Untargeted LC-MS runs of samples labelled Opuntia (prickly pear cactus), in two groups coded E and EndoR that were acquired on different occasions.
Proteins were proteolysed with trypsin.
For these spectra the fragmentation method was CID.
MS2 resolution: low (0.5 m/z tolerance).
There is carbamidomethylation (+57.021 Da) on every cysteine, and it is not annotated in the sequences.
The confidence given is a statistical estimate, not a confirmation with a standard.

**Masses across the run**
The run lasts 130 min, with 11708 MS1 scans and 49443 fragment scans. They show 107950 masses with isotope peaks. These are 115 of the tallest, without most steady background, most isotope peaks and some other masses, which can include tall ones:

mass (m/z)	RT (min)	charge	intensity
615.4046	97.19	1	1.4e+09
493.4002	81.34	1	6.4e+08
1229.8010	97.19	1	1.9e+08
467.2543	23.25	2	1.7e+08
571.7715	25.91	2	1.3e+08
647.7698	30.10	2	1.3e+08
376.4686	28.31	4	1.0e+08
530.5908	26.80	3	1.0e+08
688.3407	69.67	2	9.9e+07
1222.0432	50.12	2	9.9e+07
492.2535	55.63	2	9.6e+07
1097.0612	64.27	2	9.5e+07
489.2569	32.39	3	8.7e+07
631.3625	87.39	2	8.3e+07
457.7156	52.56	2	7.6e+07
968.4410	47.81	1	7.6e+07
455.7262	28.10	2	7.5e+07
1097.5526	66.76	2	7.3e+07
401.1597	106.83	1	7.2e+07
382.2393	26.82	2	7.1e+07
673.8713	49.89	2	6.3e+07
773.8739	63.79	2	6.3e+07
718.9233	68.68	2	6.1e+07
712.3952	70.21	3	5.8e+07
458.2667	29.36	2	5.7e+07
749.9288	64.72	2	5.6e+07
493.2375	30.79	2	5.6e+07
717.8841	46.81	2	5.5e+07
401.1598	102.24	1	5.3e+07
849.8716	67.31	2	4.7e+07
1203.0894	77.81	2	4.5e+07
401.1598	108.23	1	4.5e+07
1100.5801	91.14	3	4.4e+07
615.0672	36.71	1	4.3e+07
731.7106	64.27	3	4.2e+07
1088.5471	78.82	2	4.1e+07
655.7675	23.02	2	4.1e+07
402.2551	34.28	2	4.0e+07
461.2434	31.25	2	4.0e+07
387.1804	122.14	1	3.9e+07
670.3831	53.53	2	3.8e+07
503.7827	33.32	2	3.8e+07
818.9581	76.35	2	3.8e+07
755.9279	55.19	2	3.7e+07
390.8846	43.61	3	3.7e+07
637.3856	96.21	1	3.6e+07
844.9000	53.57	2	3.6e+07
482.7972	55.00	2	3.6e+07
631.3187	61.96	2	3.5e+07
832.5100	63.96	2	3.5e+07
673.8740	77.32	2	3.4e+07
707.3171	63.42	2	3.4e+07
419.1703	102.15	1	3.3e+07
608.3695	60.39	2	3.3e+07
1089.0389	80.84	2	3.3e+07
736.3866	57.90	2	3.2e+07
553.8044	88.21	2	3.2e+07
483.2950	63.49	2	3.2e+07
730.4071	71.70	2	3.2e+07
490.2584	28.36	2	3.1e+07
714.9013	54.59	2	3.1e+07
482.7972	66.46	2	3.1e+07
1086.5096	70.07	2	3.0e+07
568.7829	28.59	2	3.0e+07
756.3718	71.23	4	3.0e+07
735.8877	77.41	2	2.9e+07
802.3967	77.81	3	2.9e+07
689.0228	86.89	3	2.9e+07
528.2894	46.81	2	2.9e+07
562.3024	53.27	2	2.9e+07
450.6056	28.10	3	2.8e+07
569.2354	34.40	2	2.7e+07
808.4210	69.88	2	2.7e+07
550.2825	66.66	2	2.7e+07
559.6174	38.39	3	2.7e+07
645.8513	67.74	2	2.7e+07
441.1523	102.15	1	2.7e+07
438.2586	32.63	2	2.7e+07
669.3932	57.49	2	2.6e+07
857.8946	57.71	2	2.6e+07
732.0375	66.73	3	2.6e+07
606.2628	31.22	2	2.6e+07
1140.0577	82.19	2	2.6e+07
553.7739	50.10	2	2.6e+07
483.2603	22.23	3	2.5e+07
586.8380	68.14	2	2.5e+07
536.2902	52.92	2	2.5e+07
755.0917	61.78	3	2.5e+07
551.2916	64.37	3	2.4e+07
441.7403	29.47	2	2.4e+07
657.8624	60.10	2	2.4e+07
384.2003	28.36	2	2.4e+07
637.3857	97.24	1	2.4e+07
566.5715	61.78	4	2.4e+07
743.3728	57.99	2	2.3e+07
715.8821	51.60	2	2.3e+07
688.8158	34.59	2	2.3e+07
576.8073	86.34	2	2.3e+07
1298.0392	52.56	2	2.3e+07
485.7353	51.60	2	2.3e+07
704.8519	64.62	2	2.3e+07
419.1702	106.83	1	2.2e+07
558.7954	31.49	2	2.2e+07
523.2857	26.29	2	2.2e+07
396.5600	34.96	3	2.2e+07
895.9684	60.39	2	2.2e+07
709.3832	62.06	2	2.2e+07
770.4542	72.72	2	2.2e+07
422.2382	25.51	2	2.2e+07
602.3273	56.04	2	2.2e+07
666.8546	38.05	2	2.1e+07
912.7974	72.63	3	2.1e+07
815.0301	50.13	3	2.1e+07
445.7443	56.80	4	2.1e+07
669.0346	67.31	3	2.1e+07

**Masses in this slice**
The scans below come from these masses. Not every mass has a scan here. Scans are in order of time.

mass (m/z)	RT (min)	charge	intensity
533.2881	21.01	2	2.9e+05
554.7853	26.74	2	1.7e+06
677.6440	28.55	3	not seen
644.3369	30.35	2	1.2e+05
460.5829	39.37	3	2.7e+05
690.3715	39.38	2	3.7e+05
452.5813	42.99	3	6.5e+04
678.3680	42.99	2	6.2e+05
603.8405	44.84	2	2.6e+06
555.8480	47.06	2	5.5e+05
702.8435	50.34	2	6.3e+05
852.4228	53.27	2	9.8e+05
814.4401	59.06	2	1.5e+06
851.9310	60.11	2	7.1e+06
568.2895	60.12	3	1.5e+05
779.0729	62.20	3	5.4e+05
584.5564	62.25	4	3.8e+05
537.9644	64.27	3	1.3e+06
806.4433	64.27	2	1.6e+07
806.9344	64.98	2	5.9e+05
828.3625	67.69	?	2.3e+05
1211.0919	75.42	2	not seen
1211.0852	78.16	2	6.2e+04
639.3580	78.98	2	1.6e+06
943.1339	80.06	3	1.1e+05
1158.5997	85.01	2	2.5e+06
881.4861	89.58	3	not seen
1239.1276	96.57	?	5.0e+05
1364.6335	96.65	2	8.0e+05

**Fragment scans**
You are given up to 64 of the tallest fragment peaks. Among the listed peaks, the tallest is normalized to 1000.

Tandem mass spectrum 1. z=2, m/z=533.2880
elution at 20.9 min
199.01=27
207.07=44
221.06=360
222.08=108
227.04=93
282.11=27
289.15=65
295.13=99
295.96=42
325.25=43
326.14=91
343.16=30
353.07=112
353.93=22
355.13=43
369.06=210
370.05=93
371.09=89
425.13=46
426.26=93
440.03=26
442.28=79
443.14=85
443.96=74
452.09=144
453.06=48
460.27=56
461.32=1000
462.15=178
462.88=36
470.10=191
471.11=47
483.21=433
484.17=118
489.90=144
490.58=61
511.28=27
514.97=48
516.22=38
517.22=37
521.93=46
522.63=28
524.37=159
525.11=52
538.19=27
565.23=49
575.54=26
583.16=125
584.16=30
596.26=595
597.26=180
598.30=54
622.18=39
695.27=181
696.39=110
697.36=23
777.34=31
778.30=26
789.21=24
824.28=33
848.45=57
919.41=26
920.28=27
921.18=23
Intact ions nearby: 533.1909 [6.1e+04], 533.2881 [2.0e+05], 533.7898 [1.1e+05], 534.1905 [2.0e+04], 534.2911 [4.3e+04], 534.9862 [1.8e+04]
Peaks accounted for: y3 (289.15), y4 (426.26), y5 (483.21), y6 (596.26), y7 (695.27), y9++ (461.32), y10++ (489.90), b4 (371.09), b5 (470.10), b6 (583.16), b8 (777.34), b9 (848.45), b10 (919.41), b4-H2O (353.07), b5-H2O (452.09), b6-H2O (565.23), b7-H2O (622.18), a4 (343.16), precursor-H2O++ (524.37), b4-H2O 13C (353.93), b5-H2O 13C (453.06), b5 13C (471.11), y5 13C (484.17), b6 13C (584.16), y6 13C (597.26)
Peptide call: SGPEVLGHAAK, probability 0.99

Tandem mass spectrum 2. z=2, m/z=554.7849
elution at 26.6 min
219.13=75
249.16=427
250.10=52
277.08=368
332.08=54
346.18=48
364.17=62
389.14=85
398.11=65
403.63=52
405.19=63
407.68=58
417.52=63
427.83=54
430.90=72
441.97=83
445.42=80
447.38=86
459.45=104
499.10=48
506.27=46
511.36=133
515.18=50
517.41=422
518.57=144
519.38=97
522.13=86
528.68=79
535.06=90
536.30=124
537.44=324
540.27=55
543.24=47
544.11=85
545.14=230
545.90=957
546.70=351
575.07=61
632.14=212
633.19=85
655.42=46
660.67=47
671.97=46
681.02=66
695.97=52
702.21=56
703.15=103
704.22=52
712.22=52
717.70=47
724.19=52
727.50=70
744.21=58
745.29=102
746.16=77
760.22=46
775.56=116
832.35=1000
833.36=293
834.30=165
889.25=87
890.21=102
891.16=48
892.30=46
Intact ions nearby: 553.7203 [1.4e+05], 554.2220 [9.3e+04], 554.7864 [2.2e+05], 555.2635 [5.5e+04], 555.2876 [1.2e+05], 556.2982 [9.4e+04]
Peaks accounted for: y3 (332.08), y4 (389.14), y6 (632.14), y7 (745.29), y8 (832.35), b2 (277.08), b3 (364.17), b3-H2O (346.18), b6-H2O (702.21), b7-NH3 (760.22), a2 (249.16), precursor-H2O++ (545.90), y6 13C (633.19), y8 13C (833.36)
Peptide call: IYSINEGNAK, probability 0.95

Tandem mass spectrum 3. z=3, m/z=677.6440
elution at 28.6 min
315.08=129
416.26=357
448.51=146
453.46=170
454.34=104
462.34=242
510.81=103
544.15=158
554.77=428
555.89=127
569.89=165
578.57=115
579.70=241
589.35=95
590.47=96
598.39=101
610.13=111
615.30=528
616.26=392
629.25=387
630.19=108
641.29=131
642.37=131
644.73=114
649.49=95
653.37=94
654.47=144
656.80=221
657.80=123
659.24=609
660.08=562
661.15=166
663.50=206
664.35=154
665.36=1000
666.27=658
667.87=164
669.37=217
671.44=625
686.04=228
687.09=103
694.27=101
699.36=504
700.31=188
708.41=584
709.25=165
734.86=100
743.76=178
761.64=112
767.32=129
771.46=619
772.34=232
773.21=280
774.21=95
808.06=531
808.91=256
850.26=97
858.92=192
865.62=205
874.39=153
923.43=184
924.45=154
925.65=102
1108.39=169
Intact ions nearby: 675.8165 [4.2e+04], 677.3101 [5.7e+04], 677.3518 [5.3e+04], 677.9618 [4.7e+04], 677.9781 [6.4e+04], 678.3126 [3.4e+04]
Peaks accounted for: y3 (315.08), y4 (416.26), y5 (544.15), y6 (615.30), y8 (773.21), y9 (874.39), b6 (641.29), b11++ (578.57), b12++ (629.25), b14++ (708.41), b15++ (743.76), b16++ (808.06), b14-H2O++ (699.36), b15-H2O++ (734.86), precursor-H2O+++ (671.44), y8 13C (774.21)
Peptide call: GGEHEMEVDTATSAAQTPAK via the M+1 peak, probability 0.90

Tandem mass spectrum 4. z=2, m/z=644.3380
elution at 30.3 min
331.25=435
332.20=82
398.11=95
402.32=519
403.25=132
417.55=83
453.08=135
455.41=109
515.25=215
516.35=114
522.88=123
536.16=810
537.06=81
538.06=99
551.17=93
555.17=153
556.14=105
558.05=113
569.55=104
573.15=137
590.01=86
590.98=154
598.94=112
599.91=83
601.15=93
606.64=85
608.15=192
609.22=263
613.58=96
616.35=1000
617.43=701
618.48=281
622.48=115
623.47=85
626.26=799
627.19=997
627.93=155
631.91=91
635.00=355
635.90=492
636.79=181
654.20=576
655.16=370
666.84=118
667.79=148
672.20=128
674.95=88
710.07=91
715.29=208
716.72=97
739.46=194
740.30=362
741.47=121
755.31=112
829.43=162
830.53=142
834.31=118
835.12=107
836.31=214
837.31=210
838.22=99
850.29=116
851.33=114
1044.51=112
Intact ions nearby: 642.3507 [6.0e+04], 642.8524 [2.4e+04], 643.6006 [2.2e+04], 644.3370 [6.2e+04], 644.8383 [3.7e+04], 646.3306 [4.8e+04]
Peaks accounted for: y4 (402.32), y5 (515.25), y6 (616.35), y7 (715.29), y8 (829.43), y10 (1044.51), y10++ (522.88), b5 (573.15), b6 (672.20), b5-H2O (555.17), b6-H2O (654.20), b7-H2O (755.31), y3 or b3 (331.25), precursor-H2O++ (635.00), y4 13C (403.25)
Peptide call: ENSQNVTLAGVR, probability 0.99

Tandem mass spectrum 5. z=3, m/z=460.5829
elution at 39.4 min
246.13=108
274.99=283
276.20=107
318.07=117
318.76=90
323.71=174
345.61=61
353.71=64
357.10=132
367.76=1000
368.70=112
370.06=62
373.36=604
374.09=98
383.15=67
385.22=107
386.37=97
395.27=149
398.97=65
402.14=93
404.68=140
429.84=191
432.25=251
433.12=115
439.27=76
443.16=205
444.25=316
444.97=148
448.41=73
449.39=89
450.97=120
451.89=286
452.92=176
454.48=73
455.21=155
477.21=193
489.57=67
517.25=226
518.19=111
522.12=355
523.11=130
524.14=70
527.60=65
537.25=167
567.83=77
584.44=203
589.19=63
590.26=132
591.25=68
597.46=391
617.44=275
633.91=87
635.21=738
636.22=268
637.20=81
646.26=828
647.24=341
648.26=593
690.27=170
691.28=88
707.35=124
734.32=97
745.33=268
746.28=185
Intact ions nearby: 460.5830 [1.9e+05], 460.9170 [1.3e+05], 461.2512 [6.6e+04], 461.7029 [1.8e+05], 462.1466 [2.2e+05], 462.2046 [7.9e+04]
Peaks accounted for: y2 (246.13), y4 (402.14), y5 (517.25), y6 (646.26), y6++ (323.71), y7 (745.33), y7++ (373.36), y8++ (429.84), b4 (522.12), b5 (635.21), b5++ (318.07), b6 (734.32), b6++ (367.76), b7++ (432.25), b10++ (567.83), b11++ (617.44), y4-NH3 (385.22), b3-NH3 (374.09), b4 13C (523.11), b5 13C (636.22), y6 13C (647.24)
Peptide call: RYAMLVEDGVVK, probability 0.99

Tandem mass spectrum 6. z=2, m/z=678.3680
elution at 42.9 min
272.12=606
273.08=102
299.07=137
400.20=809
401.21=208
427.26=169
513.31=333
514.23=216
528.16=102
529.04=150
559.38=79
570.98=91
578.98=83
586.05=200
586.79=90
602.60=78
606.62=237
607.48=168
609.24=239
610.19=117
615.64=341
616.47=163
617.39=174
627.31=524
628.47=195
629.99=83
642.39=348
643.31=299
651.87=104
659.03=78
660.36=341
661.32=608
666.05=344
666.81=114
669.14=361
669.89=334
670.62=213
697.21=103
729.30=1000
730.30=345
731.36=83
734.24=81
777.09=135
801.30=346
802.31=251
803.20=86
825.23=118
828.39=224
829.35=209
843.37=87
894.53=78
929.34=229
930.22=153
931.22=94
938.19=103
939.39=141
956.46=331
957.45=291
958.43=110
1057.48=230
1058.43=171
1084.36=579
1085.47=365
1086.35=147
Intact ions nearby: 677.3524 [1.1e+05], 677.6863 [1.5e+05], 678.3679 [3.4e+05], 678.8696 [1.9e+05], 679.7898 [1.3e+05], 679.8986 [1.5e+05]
Peaks accounted for: y2 (272.12), y3 (400.20), y4 (513.31), y5 (642.39), y6 (729.30), y7 (828.39), y8 (929.34), y9 (1057.48), y10++ (586.05), b3 (299.07), b4 (427.26), b5 (528.16), b6 (627.31), b8 (843.37), b9 (956.46), b6-H2O (609.24), b9-NH3 (939.39), precursor-H2O++ (669.14), y3 13C (401.21), b6-H2O 13C (610.19), b6 13C (628.47), y6 13C (730.30), y8 13C (930.22), y9 13C (1058.43)
Peptide call: NALQTVSEIQPR, probability 0.99

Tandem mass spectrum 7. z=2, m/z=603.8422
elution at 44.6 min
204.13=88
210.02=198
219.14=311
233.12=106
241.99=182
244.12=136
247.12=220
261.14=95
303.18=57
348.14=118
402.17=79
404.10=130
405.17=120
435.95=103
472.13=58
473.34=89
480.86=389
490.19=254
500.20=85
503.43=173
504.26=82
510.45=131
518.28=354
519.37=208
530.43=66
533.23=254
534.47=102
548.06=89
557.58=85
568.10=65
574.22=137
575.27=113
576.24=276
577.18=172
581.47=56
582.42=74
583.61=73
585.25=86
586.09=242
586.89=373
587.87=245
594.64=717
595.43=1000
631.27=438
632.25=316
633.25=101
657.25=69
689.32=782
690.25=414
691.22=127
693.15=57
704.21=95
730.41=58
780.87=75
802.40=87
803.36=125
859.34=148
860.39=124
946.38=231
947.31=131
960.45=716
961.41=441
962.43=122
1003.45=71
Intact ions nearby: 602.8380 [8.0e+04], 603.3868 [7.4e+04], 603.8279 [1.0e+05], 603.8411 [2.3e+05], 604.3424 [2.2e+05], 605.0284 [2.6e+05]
Peaks accounted for: y2 (204.13), y3 (303.18), y4 (404.10), y5 (533.23), y6 (632.25), y7 (689.32), y8 (802.40), y9 (859.34), y10 (960.45), y10++ (480.86), y11++ (530.43), b2 (247.12), b3 (348.14), b4 (405.17), b5 (518.28), b8 (803.36), b10 (1003.45), b5-H2O (500.20), a2 (219.14), a5 (490.19), precursor-H2O++ (594.64), y6 13C (633.25), y7 13C (690.25), y10 13C (961.41)
Peptide call: FVTGIGVETVGK, probability 0.99

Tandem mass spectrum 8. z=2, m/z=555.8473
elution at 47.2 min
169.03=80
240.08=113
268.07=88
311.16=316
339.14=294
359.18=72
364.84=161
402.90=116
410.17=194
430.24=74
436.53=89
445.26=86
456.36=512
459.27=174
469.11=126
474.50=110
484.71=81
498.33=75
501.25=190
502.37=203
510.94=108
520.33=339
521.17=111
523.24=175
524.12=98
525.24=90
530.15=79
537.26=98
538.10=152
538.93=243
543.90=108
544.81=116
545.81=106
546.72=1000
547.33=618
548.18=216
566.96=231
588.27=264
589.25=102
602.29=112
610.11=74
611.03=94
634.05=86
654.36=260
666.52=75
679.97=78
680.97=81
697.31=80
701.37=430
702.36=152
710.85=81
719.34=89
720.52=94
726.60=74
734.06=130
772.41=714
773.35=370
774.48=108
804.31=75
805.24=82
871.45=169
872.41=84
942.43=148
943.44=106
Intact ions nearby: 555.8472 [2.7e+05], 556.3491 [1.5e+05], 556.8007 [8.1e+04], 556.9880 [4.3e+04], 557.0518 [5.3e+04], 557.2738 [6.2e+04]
Peaks accounted for: y3 (359.18), y4 (430.24), y5 (501.25), y6 (588.27), y7 (701.37), y8 (772.41), y9 (871.45), y10 (942.43), y11++ (520.33), b2 (169.03), b3 (240.08), b4 (339.14), b5 (410.17), b6 (523.24), a4 (311.16), precursor-H2O++ (546.72), y6 13C (589.25), y7 13C (702.36), y8 13C (773.35), y9 13C (872.41), y10 13C (943.44)
Peptide call: APAVAISAALVK, probability 0.99

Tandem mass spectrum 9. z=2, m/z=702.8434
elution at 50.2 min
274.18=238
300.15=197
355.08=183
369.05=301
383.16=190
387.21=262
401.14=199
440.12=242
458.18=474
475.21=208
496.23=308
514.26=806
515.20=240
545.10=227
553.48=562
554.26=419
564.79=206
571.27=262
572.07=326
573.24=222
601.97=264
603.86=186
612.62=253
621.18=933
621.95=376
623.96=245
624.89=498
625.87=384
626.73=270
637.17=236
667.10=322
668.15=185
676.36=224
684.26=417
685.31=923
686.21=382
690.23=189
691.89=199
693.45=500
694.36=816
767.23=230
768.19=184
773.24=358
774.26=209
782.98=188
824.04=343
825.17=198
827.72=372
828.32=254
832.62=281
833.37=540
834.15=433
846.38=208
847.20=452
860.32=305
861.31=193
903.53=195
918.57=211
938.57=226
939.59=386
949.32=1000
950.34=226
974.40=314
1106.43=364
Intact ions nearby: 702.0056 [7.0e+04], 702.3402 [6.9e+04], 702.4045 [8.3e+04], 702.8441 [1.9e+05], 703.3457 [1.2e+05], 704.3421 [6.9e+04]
Peaks accounted for: y2 (274.18), y3 (387.21), y4 (458.18), y7 (773.24), y8 (860.32), y9 (974.40), y10++ (553.48), b3 (300.15), b5 (545.10), y4-H2O (440.12), precursor-H2O++ (693.45), y7 13C (774.26), y8 13C (861.31)
Peptide call: ALDMNSAEDAIVR, probability 0.99

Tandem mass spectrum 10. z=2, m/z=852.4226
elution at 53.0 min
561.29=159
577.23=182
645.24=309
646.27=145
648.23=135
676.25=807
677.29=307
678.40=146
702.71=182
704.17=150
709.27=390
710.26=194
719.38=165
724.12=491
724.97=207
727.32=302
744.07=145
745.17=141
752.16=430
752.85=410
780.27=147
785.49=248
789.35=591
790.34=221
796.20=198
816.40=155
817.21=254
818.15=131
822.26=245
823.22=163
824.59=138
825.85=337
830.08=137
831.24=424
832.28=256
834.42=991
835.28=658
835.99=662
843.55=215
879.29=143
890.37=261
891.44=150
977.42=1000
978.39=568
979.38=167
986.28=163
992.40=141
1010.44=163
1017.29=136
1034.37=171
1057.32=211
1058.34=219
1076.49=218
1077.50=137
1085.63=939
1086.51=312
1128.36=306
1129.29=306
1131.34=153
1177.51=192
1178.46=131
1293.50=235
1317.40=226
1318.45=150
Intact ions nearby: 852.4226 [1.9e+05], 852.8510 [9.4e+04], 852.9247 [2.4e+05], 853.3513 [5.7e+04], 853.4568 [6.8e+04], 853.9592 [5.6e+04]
Peaks accounted for: y5 (561.29), y6 (676.25), y7 (789.35), y8 (890.37), y9 (977.42), y10 (1076.49), y11 (1177.51), b6 (727.32), b6-H2O (709.27), b7-H2O (796.20), b9-H2O (1010.44), precursor-H2O++ (843.55), y6 13C (677.29), b6-H2O 13C (710.26), y7 13C (790.34), y8 13C (891.44), y9 13C (978.39), y10 13C (1077.50), y11 13C (1178.46)
Peptide call: YYAETVSTLN[Deamidated]DVLSK, probability 0.98

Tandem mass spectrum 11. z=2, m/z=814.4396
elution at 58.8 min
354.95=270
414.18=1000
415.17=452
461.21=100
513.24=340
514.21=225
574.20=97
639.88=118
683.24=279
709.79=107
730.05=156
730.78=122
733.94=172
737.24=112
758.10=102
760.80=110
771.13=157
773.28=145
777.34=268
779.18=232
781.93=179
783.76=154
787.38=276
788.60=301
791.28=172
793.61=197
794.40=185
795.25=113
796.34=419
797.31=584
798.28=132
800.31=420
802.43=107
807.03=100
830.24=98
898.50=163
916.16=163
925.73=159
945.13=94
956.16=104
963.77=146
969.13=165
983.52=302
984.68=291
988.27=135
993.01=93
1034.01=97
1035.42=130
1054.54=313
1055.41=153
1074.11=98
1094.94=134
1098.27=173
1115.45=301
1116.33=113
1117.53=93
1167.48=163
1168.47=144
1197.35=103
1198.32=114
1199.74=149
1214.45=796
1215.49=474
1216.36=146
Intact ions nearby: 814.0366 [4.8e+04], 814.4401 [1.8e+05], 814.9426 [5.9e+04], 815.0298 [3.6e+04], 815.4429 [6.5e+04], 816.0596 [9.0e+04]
Peaks accounted for: y4 (414.18), y5 (513.24), y7 (683.24), y10 (1054.54), y11 (1167.48), b4 (461.21), b5 (574.20), b10 (1115.45), b11 (1214.45), b7-NH3 (800.31), y10 13C (1055.41), b10 13C (1116.33), y11 13C (1168.47), b11 13C (1215.49)
Peptide call: M[Oxidation]VDVLNEQGIVPGIK, probability 0.90

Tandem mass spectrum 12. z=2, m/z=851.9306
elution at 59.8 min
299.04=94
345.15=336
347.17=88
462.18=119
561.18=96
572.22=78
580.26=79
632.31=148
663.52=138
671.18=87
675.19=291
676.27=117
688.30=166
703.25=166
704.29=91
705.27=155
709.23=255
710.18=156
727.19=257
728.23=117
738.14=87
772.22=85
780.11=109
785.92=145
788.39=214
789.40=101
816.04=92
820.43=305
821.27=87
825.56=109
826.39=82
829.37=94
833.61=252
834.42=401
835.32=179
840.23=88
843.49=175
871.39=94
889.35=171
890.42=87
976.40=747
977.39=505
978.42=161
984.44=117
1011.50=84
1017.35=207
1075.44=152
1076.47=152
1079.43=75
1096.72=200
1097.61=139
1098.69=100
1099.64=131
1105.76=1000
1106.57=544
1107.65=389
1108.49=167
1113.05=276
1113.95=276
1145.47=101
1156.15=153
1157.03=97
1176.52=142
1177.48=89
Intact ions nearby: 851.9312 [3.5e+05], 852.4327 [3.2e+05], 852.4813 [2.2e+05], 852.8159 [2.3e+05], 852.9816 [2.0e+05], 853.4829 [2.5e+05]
Peaks accounted for: y3 (347.17), y5 (561.18), y6 (675.19), y7 (788.39), y8 (889.35), y9 (976.40), y10 (1075.44), y11 (1176.52), b6 (727.19), y8-H2O (871.39), b6-H2O (709.23), a2 (299.04), y6 13C (676.27), b6 13C (728.23), y7 13C (789.40), y8 13C (890.42), y9 13C (977.39), y11 13C (1177.48)
Peptide call: YYAETVSTLNDVLSK, probability 0.99

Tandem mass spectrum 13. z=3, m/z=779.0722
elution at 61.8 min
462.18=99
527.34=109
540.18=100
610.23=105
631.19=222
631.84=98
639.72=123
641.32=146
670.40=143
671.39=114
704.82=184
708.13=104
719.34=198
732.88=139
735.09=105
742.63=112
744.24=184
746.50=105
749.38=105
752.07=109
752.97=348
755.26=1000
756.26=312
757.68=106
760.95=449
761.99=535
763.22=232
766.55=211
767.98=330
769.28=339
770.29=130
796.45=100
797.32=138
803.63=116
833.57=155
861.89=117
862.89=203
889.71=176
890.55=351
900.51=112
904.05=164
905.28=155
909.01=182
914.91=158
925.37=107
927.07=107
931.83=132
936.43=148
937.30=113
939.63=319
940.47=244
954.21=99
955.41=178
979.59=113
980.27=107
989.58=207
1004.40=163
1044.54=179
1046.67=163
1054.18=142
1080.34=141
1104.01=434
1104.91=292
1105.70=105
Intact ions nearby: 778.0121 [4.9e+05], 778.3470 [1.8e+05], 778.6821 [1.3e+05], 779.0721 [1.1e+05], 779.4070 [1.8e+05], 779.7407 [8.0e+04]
Peaks accounted for: y11++ (641.32), y13++ (719.34), y15++ (833.57), y17++ (939.63), y19++ (1046.67), y20++ (1104.01), b6 (670.40), b7 (769.28), b9 (955.41), y6-H2O (749.38), b7 13C (770.29)
Peptide call: KDDVVLVEGVLDSAKEEYAQK, probability 0.90

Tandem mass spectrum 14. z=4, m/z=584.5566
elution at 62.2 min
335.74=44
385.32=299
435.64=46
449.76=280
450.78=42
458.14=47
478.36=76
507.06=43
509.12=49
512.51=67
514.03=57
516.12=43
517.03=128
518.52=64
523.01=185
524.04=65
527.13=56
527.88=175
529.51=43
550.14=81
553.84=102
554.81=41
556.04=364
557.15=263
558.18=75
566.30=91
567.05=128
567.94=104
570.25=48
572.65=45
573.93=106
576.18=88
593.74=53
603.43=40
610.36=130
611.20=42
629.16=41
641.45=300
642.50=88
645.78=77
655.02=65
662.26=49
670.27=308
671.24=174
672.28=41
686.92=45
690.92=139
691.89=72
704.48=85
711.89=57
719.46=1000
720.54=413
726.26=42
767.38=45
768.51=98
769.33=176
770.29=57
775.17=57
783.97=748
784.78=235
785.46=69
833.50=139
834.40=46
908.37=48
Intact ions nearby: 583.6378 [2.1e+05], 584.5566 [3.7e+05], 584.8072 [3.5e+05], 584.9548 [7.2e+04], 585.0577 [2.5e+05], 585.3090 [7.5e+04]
The same neutral mass as scan 13, at another charge and at about the same time. Recurring here: scan 13's b6, b7, y11++, y13++ and y15++.
Peaks accounted for: y4 (509.12), y6 (767.38), y11++ (641.45), y12++ (690.92), y13++ (719.46), y14++ (783.97), y14+++ (523.01), y15++ (833.50), y15+++ (556.04), b4 (458.14), b6 (670.27), b7 (769.33), b7++ (385.32), b8++ (449.76), b10++ (527.88), b6 13C (671.24), b7 13C (770.29)
Peptide call: KDDVVLVEGVLDSAKEEYAQK, probability 0.99

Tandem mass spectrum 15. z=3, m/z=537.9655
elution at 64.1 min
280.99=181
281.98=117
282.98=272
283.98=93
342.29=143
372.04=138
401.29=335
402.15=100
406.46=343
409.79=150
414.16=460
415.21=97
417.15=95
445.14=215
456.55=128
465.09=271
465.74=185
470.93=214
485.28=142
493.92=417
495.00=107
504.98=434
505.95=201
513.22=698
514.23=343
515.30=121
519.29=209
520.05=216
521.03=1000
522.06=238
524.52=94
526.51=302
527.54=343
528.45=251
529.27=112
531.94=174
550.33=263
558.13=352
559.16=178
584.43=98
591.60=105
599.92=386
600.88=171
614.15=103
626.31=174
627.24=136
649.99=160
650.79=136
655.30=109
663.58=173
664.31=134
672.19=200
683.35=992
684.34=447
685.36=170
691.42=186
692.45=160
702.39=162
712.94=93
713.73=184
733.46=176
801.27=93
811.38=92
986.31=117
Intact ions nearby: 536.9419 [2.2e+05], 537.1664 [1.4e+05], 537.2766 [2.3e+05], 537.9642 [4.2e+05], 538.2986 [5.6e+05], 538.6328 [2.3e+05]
Relative to scan 11, the neutral mass is about 15.99 Da lighter. Recurring here: scan 11's y4, y5 and y7. Shifted by that mass: scan 11's b4 to 445.14, b5 to 558.13.
Peaks accounted for: y4 (414.16), y5 (513.22), y6 (626.31), y7 (683.35), y7++ (342.29), y8 (811.38), y8++ (406.46), y9++ (470.93), y10++ (527.54), y11++ (584.43), y13++ (691.42), b4 (445.14), b5 (558.13), b6 (672.19), b7 (801.27), b7++ (401.29), b8++ (465.09), b9 (986.31), b9++ (493.92), b10++ (550.33), b11++ (599.92), b14++ (733.46), a4 (417.15), precursor-H2O+++ (531.94), y4 13C (415.21), y7 13C (684.34)
Peptide call: MVDVLNEQGIVPGIK, probability 0.99

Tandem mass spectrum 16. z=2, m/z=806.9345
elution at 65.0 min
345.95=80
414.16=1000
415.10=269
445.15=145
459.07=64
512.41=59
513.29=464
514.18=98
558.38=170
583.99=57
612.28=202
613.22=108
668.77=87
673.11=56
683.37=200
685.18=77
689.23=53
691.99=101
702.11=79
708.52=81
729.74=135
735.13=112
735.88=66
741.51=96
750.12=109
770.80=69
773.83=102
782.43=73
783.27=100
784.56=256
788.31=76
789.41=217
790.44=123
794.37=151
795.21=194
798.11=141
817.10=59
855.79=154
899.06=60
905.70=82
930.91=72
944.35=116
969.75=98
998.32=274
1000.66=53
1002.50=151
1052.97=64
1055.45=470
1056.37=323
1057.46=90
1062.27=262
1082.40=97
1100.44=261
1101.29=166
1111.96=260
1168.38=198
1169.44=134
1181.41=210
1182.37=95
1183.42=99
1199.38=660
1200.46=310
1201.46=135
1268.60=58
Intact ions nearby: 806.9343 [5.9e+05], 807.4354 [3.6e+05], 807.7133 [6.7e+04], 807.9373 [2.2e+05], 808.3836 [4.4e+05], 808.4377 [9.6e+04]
Relative to scan 15, the neutral mass is about 0.98 Da heavier. The peaks in common include scan 15's b4, y4, y5 and y7.
Peaks accounted for: y4 (414.16), y5 (513.29), y7 (683.37), y10 (1055.45), y13++ (691.99), y14++ (741.51), b3 (345.95), b4 (445.15), b6 (673.11), b10 (1100.44), b11 (1199.38), y8-NH3 (794.37), b10-H2O (1082.40), b11-H2O (1181.41), a12 (1268.60), precursor-H2O++ (798.11), y4 13C (415.10), y5 13C (514.18), y10 13C (1056.37), b10 13C (1101.29), b11-H2O 13C (1182.37), b11 13C (1200.46)
Peptide call: MVDVLN[Deamidated]EQGIVPGIK, probability 0.75; or MVDVLNEQ[Deamidated]GIVPGIK, probability 0.20

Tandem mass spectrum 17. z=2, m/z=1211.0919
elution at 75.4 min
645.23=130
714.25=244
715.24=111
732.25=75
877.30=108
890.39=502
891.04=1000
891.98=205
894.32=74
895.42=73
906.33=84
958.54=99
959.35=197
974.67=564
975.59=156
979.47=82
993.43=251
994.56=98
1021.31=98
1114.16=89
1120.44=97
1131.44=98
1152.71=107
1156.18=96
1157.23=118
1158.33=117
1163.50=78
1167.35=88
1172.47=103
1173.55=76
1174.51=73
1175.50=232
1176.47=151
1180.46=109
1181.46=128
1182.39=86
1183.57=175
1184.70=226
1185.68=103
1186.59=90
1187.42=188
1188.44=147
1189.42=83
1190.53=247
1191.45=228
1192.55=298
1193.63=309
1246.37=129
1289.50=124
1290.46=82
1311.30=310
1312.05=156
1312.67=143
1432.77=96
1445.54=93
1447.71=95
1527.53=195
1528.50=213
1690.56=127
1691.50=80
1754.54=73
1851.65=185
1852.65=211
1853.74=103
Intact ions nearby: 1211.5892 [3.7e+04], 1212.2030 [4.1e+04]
Peaks accounted for: y6 (714.25), y10 (1190.53), y11 (1289.50), y11++ (645.23), y13 (1445.54), b11 (1131.44), y10-H2O (1172.47), b9-NH3 (958.54), y6 13C (715.24), y10 13C (1191.45), y11 13C (1290.46)
Peptide call: TGFQNGELQGVVFDDVPEALER via the M+1 peak, probability 0.50; or AYDLLRQNAQKFLM[Oxidation]EDMYR, probability 0.05; or another sequence or form, probability 0.45

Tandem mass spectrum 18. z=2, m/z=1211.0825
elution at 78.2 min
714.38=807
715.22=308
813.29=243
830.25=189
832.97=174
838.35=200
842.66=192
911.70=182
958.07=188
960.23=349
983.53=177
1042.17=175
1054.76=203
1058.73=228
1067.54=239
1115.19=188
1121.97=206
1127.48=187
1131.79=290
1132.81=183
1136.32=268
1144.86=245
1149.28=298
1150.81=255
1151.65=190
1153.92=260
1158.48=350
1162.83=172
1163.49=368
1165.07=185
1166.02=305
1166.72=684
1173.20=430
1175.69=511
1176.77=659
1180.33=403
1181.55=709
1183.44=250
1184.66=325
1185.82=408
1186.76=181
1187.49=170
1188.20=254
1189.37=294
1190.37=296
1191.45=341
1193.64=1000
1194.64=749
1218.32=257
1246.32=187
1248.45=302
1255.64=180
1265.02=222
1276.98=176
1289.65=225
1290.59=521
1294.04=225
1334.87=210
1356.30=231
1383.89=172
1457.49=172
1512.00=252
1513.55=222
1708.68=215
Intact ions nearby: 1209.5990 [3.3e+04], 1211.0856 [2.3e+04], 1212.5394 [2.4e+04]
Peaks accounted for: no assignments
Peptide call: unidentified

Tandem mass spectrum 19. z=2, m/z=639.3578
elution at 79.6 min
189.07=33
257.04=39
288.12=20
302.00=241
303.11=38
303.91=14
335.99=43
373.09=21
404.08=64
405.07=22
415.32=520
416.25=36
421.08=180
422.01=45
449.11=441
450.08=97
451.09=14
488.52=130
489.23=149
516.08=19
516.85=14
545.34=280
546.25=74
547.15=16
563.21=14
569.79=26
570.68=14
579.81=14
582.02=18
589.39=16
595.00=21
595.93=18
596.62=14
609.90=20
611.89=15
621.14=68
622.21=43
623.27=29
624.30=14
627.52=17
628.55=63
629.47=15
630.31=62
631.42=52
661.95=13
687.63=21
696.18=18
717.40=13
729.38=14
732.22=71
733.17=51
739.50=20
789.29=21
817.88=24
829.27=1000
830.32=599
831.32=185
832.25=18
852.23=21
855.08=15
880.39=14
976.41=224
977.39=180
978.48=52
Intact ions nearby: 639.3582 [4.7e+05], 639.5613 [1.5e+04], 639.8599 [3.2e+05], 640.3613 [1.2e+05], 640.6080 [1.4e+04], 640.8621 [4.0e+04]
Peaks accounted for: y2 (288.12), y6 (732.22), y7 (829.27), y7++ (415.32), y8 (976.41), y8++ (489.23), y9++ (545.34), b2 (189.07), b3 (302.00), b4 (449.11), a4 (421.08), precursor-H2O++ (630.31), b4 13C (450.08), y7 13C (830.32)
Peptide call: GMIFPPFSIIR, probability 0.99

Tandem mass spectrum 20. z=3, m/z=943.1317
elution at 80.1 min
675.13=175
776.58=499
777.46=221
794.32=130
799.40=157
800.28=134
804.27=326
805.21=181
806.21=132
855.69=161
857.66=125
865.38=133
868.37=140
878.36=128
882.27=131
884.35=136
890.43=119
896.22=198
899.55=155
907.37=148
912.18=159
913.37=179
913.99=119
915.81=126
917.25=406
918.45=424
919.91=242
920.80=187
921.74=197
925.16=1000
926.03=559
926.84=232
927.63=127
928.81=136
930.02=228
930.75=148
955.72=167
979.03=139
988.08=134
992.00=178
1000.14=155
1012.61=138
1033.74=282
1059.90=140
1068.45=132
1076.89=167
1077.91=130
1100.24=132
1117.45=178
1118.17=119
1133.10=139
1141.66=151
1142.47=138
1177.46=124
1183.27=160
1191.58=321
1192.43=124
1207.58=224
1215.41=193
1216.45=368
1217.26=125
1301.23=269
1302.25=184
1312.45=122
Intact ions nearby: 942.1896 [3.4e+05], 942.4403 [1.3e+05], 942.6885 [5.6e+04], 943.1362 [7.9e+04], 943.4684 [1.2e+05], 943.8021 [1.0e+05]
Peaks accounted for: y6 (675.13), y7 (804.27), y8 (917.25), y10 (1117.45), y11 (1216.45), y15++ (865.38), y16++ (915.81), y18++ (1000.14), y24++ (1301.23), b19++ (1012.61), b20++ (1076.89), b21++ (1141.66), b22++ (1191.58), b9-H2O (882.27), b24++ or y12-NH3 (1312.45), y7 13C (805.21), y11 13C (1217.26)
Peptide call: LLGIDDSDAPTREDLVEALEEVNEGK, probability 0.99

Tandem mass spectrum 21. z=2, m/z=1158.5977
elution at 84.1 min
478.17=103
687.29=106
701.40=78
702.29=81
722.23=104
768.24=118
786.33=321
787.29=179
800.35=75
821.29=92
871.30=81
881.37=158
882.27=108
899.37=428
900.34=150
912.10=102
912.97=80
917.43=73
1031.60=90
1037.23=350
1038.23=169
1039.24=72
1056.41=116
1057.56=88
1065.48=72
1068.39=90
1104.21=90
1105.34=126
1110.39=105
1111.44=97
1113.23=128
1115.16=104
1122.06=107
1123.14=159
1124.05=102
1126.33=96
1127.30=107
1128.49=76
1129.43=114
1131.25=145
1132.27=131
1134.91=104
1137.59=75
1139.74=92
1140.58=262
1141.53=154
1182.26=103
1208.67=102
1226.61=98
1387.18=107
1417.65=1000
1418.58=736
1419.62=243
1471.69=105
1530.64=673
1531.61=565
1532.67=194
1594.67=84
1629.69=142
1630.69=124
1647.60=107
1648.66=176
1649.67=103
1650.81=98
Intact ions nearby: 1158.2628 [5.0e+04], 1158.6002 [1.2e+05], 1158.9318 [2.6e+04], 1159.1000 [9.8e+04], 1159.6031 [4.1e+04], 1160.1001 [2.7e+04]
Peaks accounted for: y4 (478.17), y6 (722.23), y7 (821.29), y13 (1417.65), y14 (1530.64), y15 (1629.69), b6 (687.29), b7 (786.33), b8 (899.37), b15 (1594.67), y8-NH3 (917.43), b7-H2O (768.24), b8-H2O (881.37), a8 (871.30), b7 13C (787.29), b8-H2O 13C (882.27), b8 13C (900.34), y13 13C (1418.58), y14 13C (1531.61), y15 13C (1630.69)
Peptide call: TDEDLLVLPTDAVLVEDPSFK, probability 0.90

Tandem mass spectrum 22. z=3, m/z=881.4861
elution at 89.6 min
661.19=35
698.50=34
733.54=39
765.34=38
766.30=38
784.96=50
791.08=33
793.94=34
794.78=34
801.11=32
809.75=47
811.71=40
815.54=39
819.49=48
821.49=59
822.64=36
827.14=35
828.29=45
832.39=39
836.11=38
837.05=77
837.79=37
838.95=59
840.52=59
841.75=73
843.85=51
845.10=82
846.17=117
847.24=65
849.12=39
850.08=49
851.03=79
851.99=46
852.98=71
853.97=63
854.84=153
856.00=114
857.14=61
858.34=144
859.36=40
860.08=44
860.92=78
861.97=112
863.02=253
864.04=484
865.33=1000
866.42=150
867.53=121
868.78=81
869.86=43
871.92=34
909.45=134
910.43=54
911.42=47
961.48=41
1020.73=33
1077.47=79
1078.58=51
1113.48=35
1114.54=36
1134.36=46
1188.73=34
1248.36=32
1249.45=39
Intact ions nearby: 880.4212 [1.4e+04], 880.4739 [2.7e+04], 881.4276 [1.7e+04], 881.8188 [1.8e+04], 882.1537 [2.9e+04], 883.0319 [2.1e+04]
Peaks accounted for: y9 (909.45), b17-H2O++ (858.34), y9 13C (910.43)
Peptide call: GAMLYVINTTLAPALGFPLNPQAAAK, probability 0.60; or another sequence or form, probability 0.40

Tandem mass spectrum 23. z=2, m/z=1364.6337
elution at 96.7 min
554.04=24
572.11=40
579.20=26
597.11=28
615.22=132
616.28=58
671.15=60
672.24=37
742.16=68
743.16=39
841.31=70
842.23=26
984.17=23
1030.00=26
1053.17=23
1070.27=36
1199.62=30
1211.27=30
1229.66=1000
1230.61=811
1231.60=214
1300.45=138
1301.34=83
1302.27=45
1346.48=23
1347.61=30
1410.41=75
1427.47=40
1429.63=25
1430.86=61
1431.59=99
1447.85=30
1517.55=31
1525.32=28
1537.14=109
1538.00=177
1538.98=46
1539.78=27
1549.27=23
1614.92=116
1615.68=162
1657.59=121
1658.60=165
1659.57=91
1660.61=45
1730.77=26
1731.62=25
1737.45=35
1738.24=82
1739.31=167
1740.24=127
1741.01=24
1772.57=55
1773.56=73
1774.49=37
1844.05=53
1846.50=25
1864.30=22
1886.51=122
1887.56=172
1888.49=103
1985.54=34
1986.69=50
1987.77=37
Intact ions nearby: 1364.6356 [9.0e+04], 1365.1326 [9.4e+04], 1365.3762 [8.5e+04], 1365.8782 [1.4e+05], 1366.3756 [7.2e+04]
Peaks accounted for: y10 (1300.45), y13 (1657.59), y14 (1772.57), y15 (1886.51), y20++ (1199.62), b5 (572.11), b7 (742.16), b8 (841.31), b10 (1070.27), b13 (1427.47), b5-H2O (554.04), b7 13C (743.16), b8 13C (842.23), y10 13C (1301.34), y14 13C (1773.56), y15 13C (1887.56)
Peptide call: DDVELVAVNDPFITTDYMTYMFK via the M+1 peak, probability 0.80; or DDVELVAVNDPFISVDYM[Oxidation]TYMFK via the M+1 peak, probability 0.10

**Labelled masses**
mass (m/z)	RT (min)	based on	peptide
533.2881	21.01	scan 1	SGPEVLGHAAK
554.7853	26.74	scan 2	IYSINEGNAK
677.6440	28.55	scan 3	GGEHEMEVDTATSAAQTPAK via the M+1 peak
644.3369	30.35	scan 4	ENSQNVTLAGVR
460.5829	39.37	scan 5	RYAMLVEDGVVK
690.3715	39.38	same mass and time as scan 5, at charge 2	RYAMLVEDGVVK
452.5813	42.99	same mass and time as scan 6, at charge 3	NALQTVSEIQPR
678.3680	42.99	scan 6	NALQTVSEIQPR
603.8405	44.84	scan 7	FVTGIGVETVGK
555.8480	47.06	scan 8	APAVAISAALVK
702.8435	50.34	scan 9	ALDMNSAEDAIVR
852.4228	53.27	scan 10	YYAETVSTLN[Deamidated]DVLSK
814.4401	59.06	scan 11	M[Oxidation]VDVLNEQGIVPGIK
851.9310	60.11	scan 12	YYAETVSTLNDVLSK
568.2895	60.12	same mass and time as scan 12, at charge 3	YYAETVSTLNDVLSK
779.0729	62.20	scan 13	KDDVVLVEGVLDSAKEEYAQK
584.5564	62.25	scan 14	KDDVVLVEGVLDSAKEEYAQK
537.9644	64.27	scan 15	MVDVLNEQGIVPGIK
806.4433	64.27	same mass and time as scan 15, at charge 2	MVDVLNEQGIVPGIK
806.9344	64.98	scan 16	MVDVLN[Deamidated]EQGIVPGIK (site uncertain)
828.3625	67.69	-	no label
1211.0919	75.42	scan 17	TGFQNGELQGVVFDDVPEALER via the M+1 peak (only a guess)
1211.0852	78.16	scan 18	no label
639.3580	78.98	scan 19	GMIFPPFSIIR
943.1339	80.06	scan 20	LLGIDDSDAPTREDLVEALEEVNEGK
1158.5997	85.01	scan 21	TDEDLLVLPTDAVLVEDPSFK
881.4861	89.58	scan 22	GAMLYVINTTLAPALGFPLNPQAAAK (uncertain)
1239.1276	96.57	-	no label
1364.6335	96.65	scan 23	DDVELVAVNDPFITTDYMTYMFK via the M+1 peak (uncertain)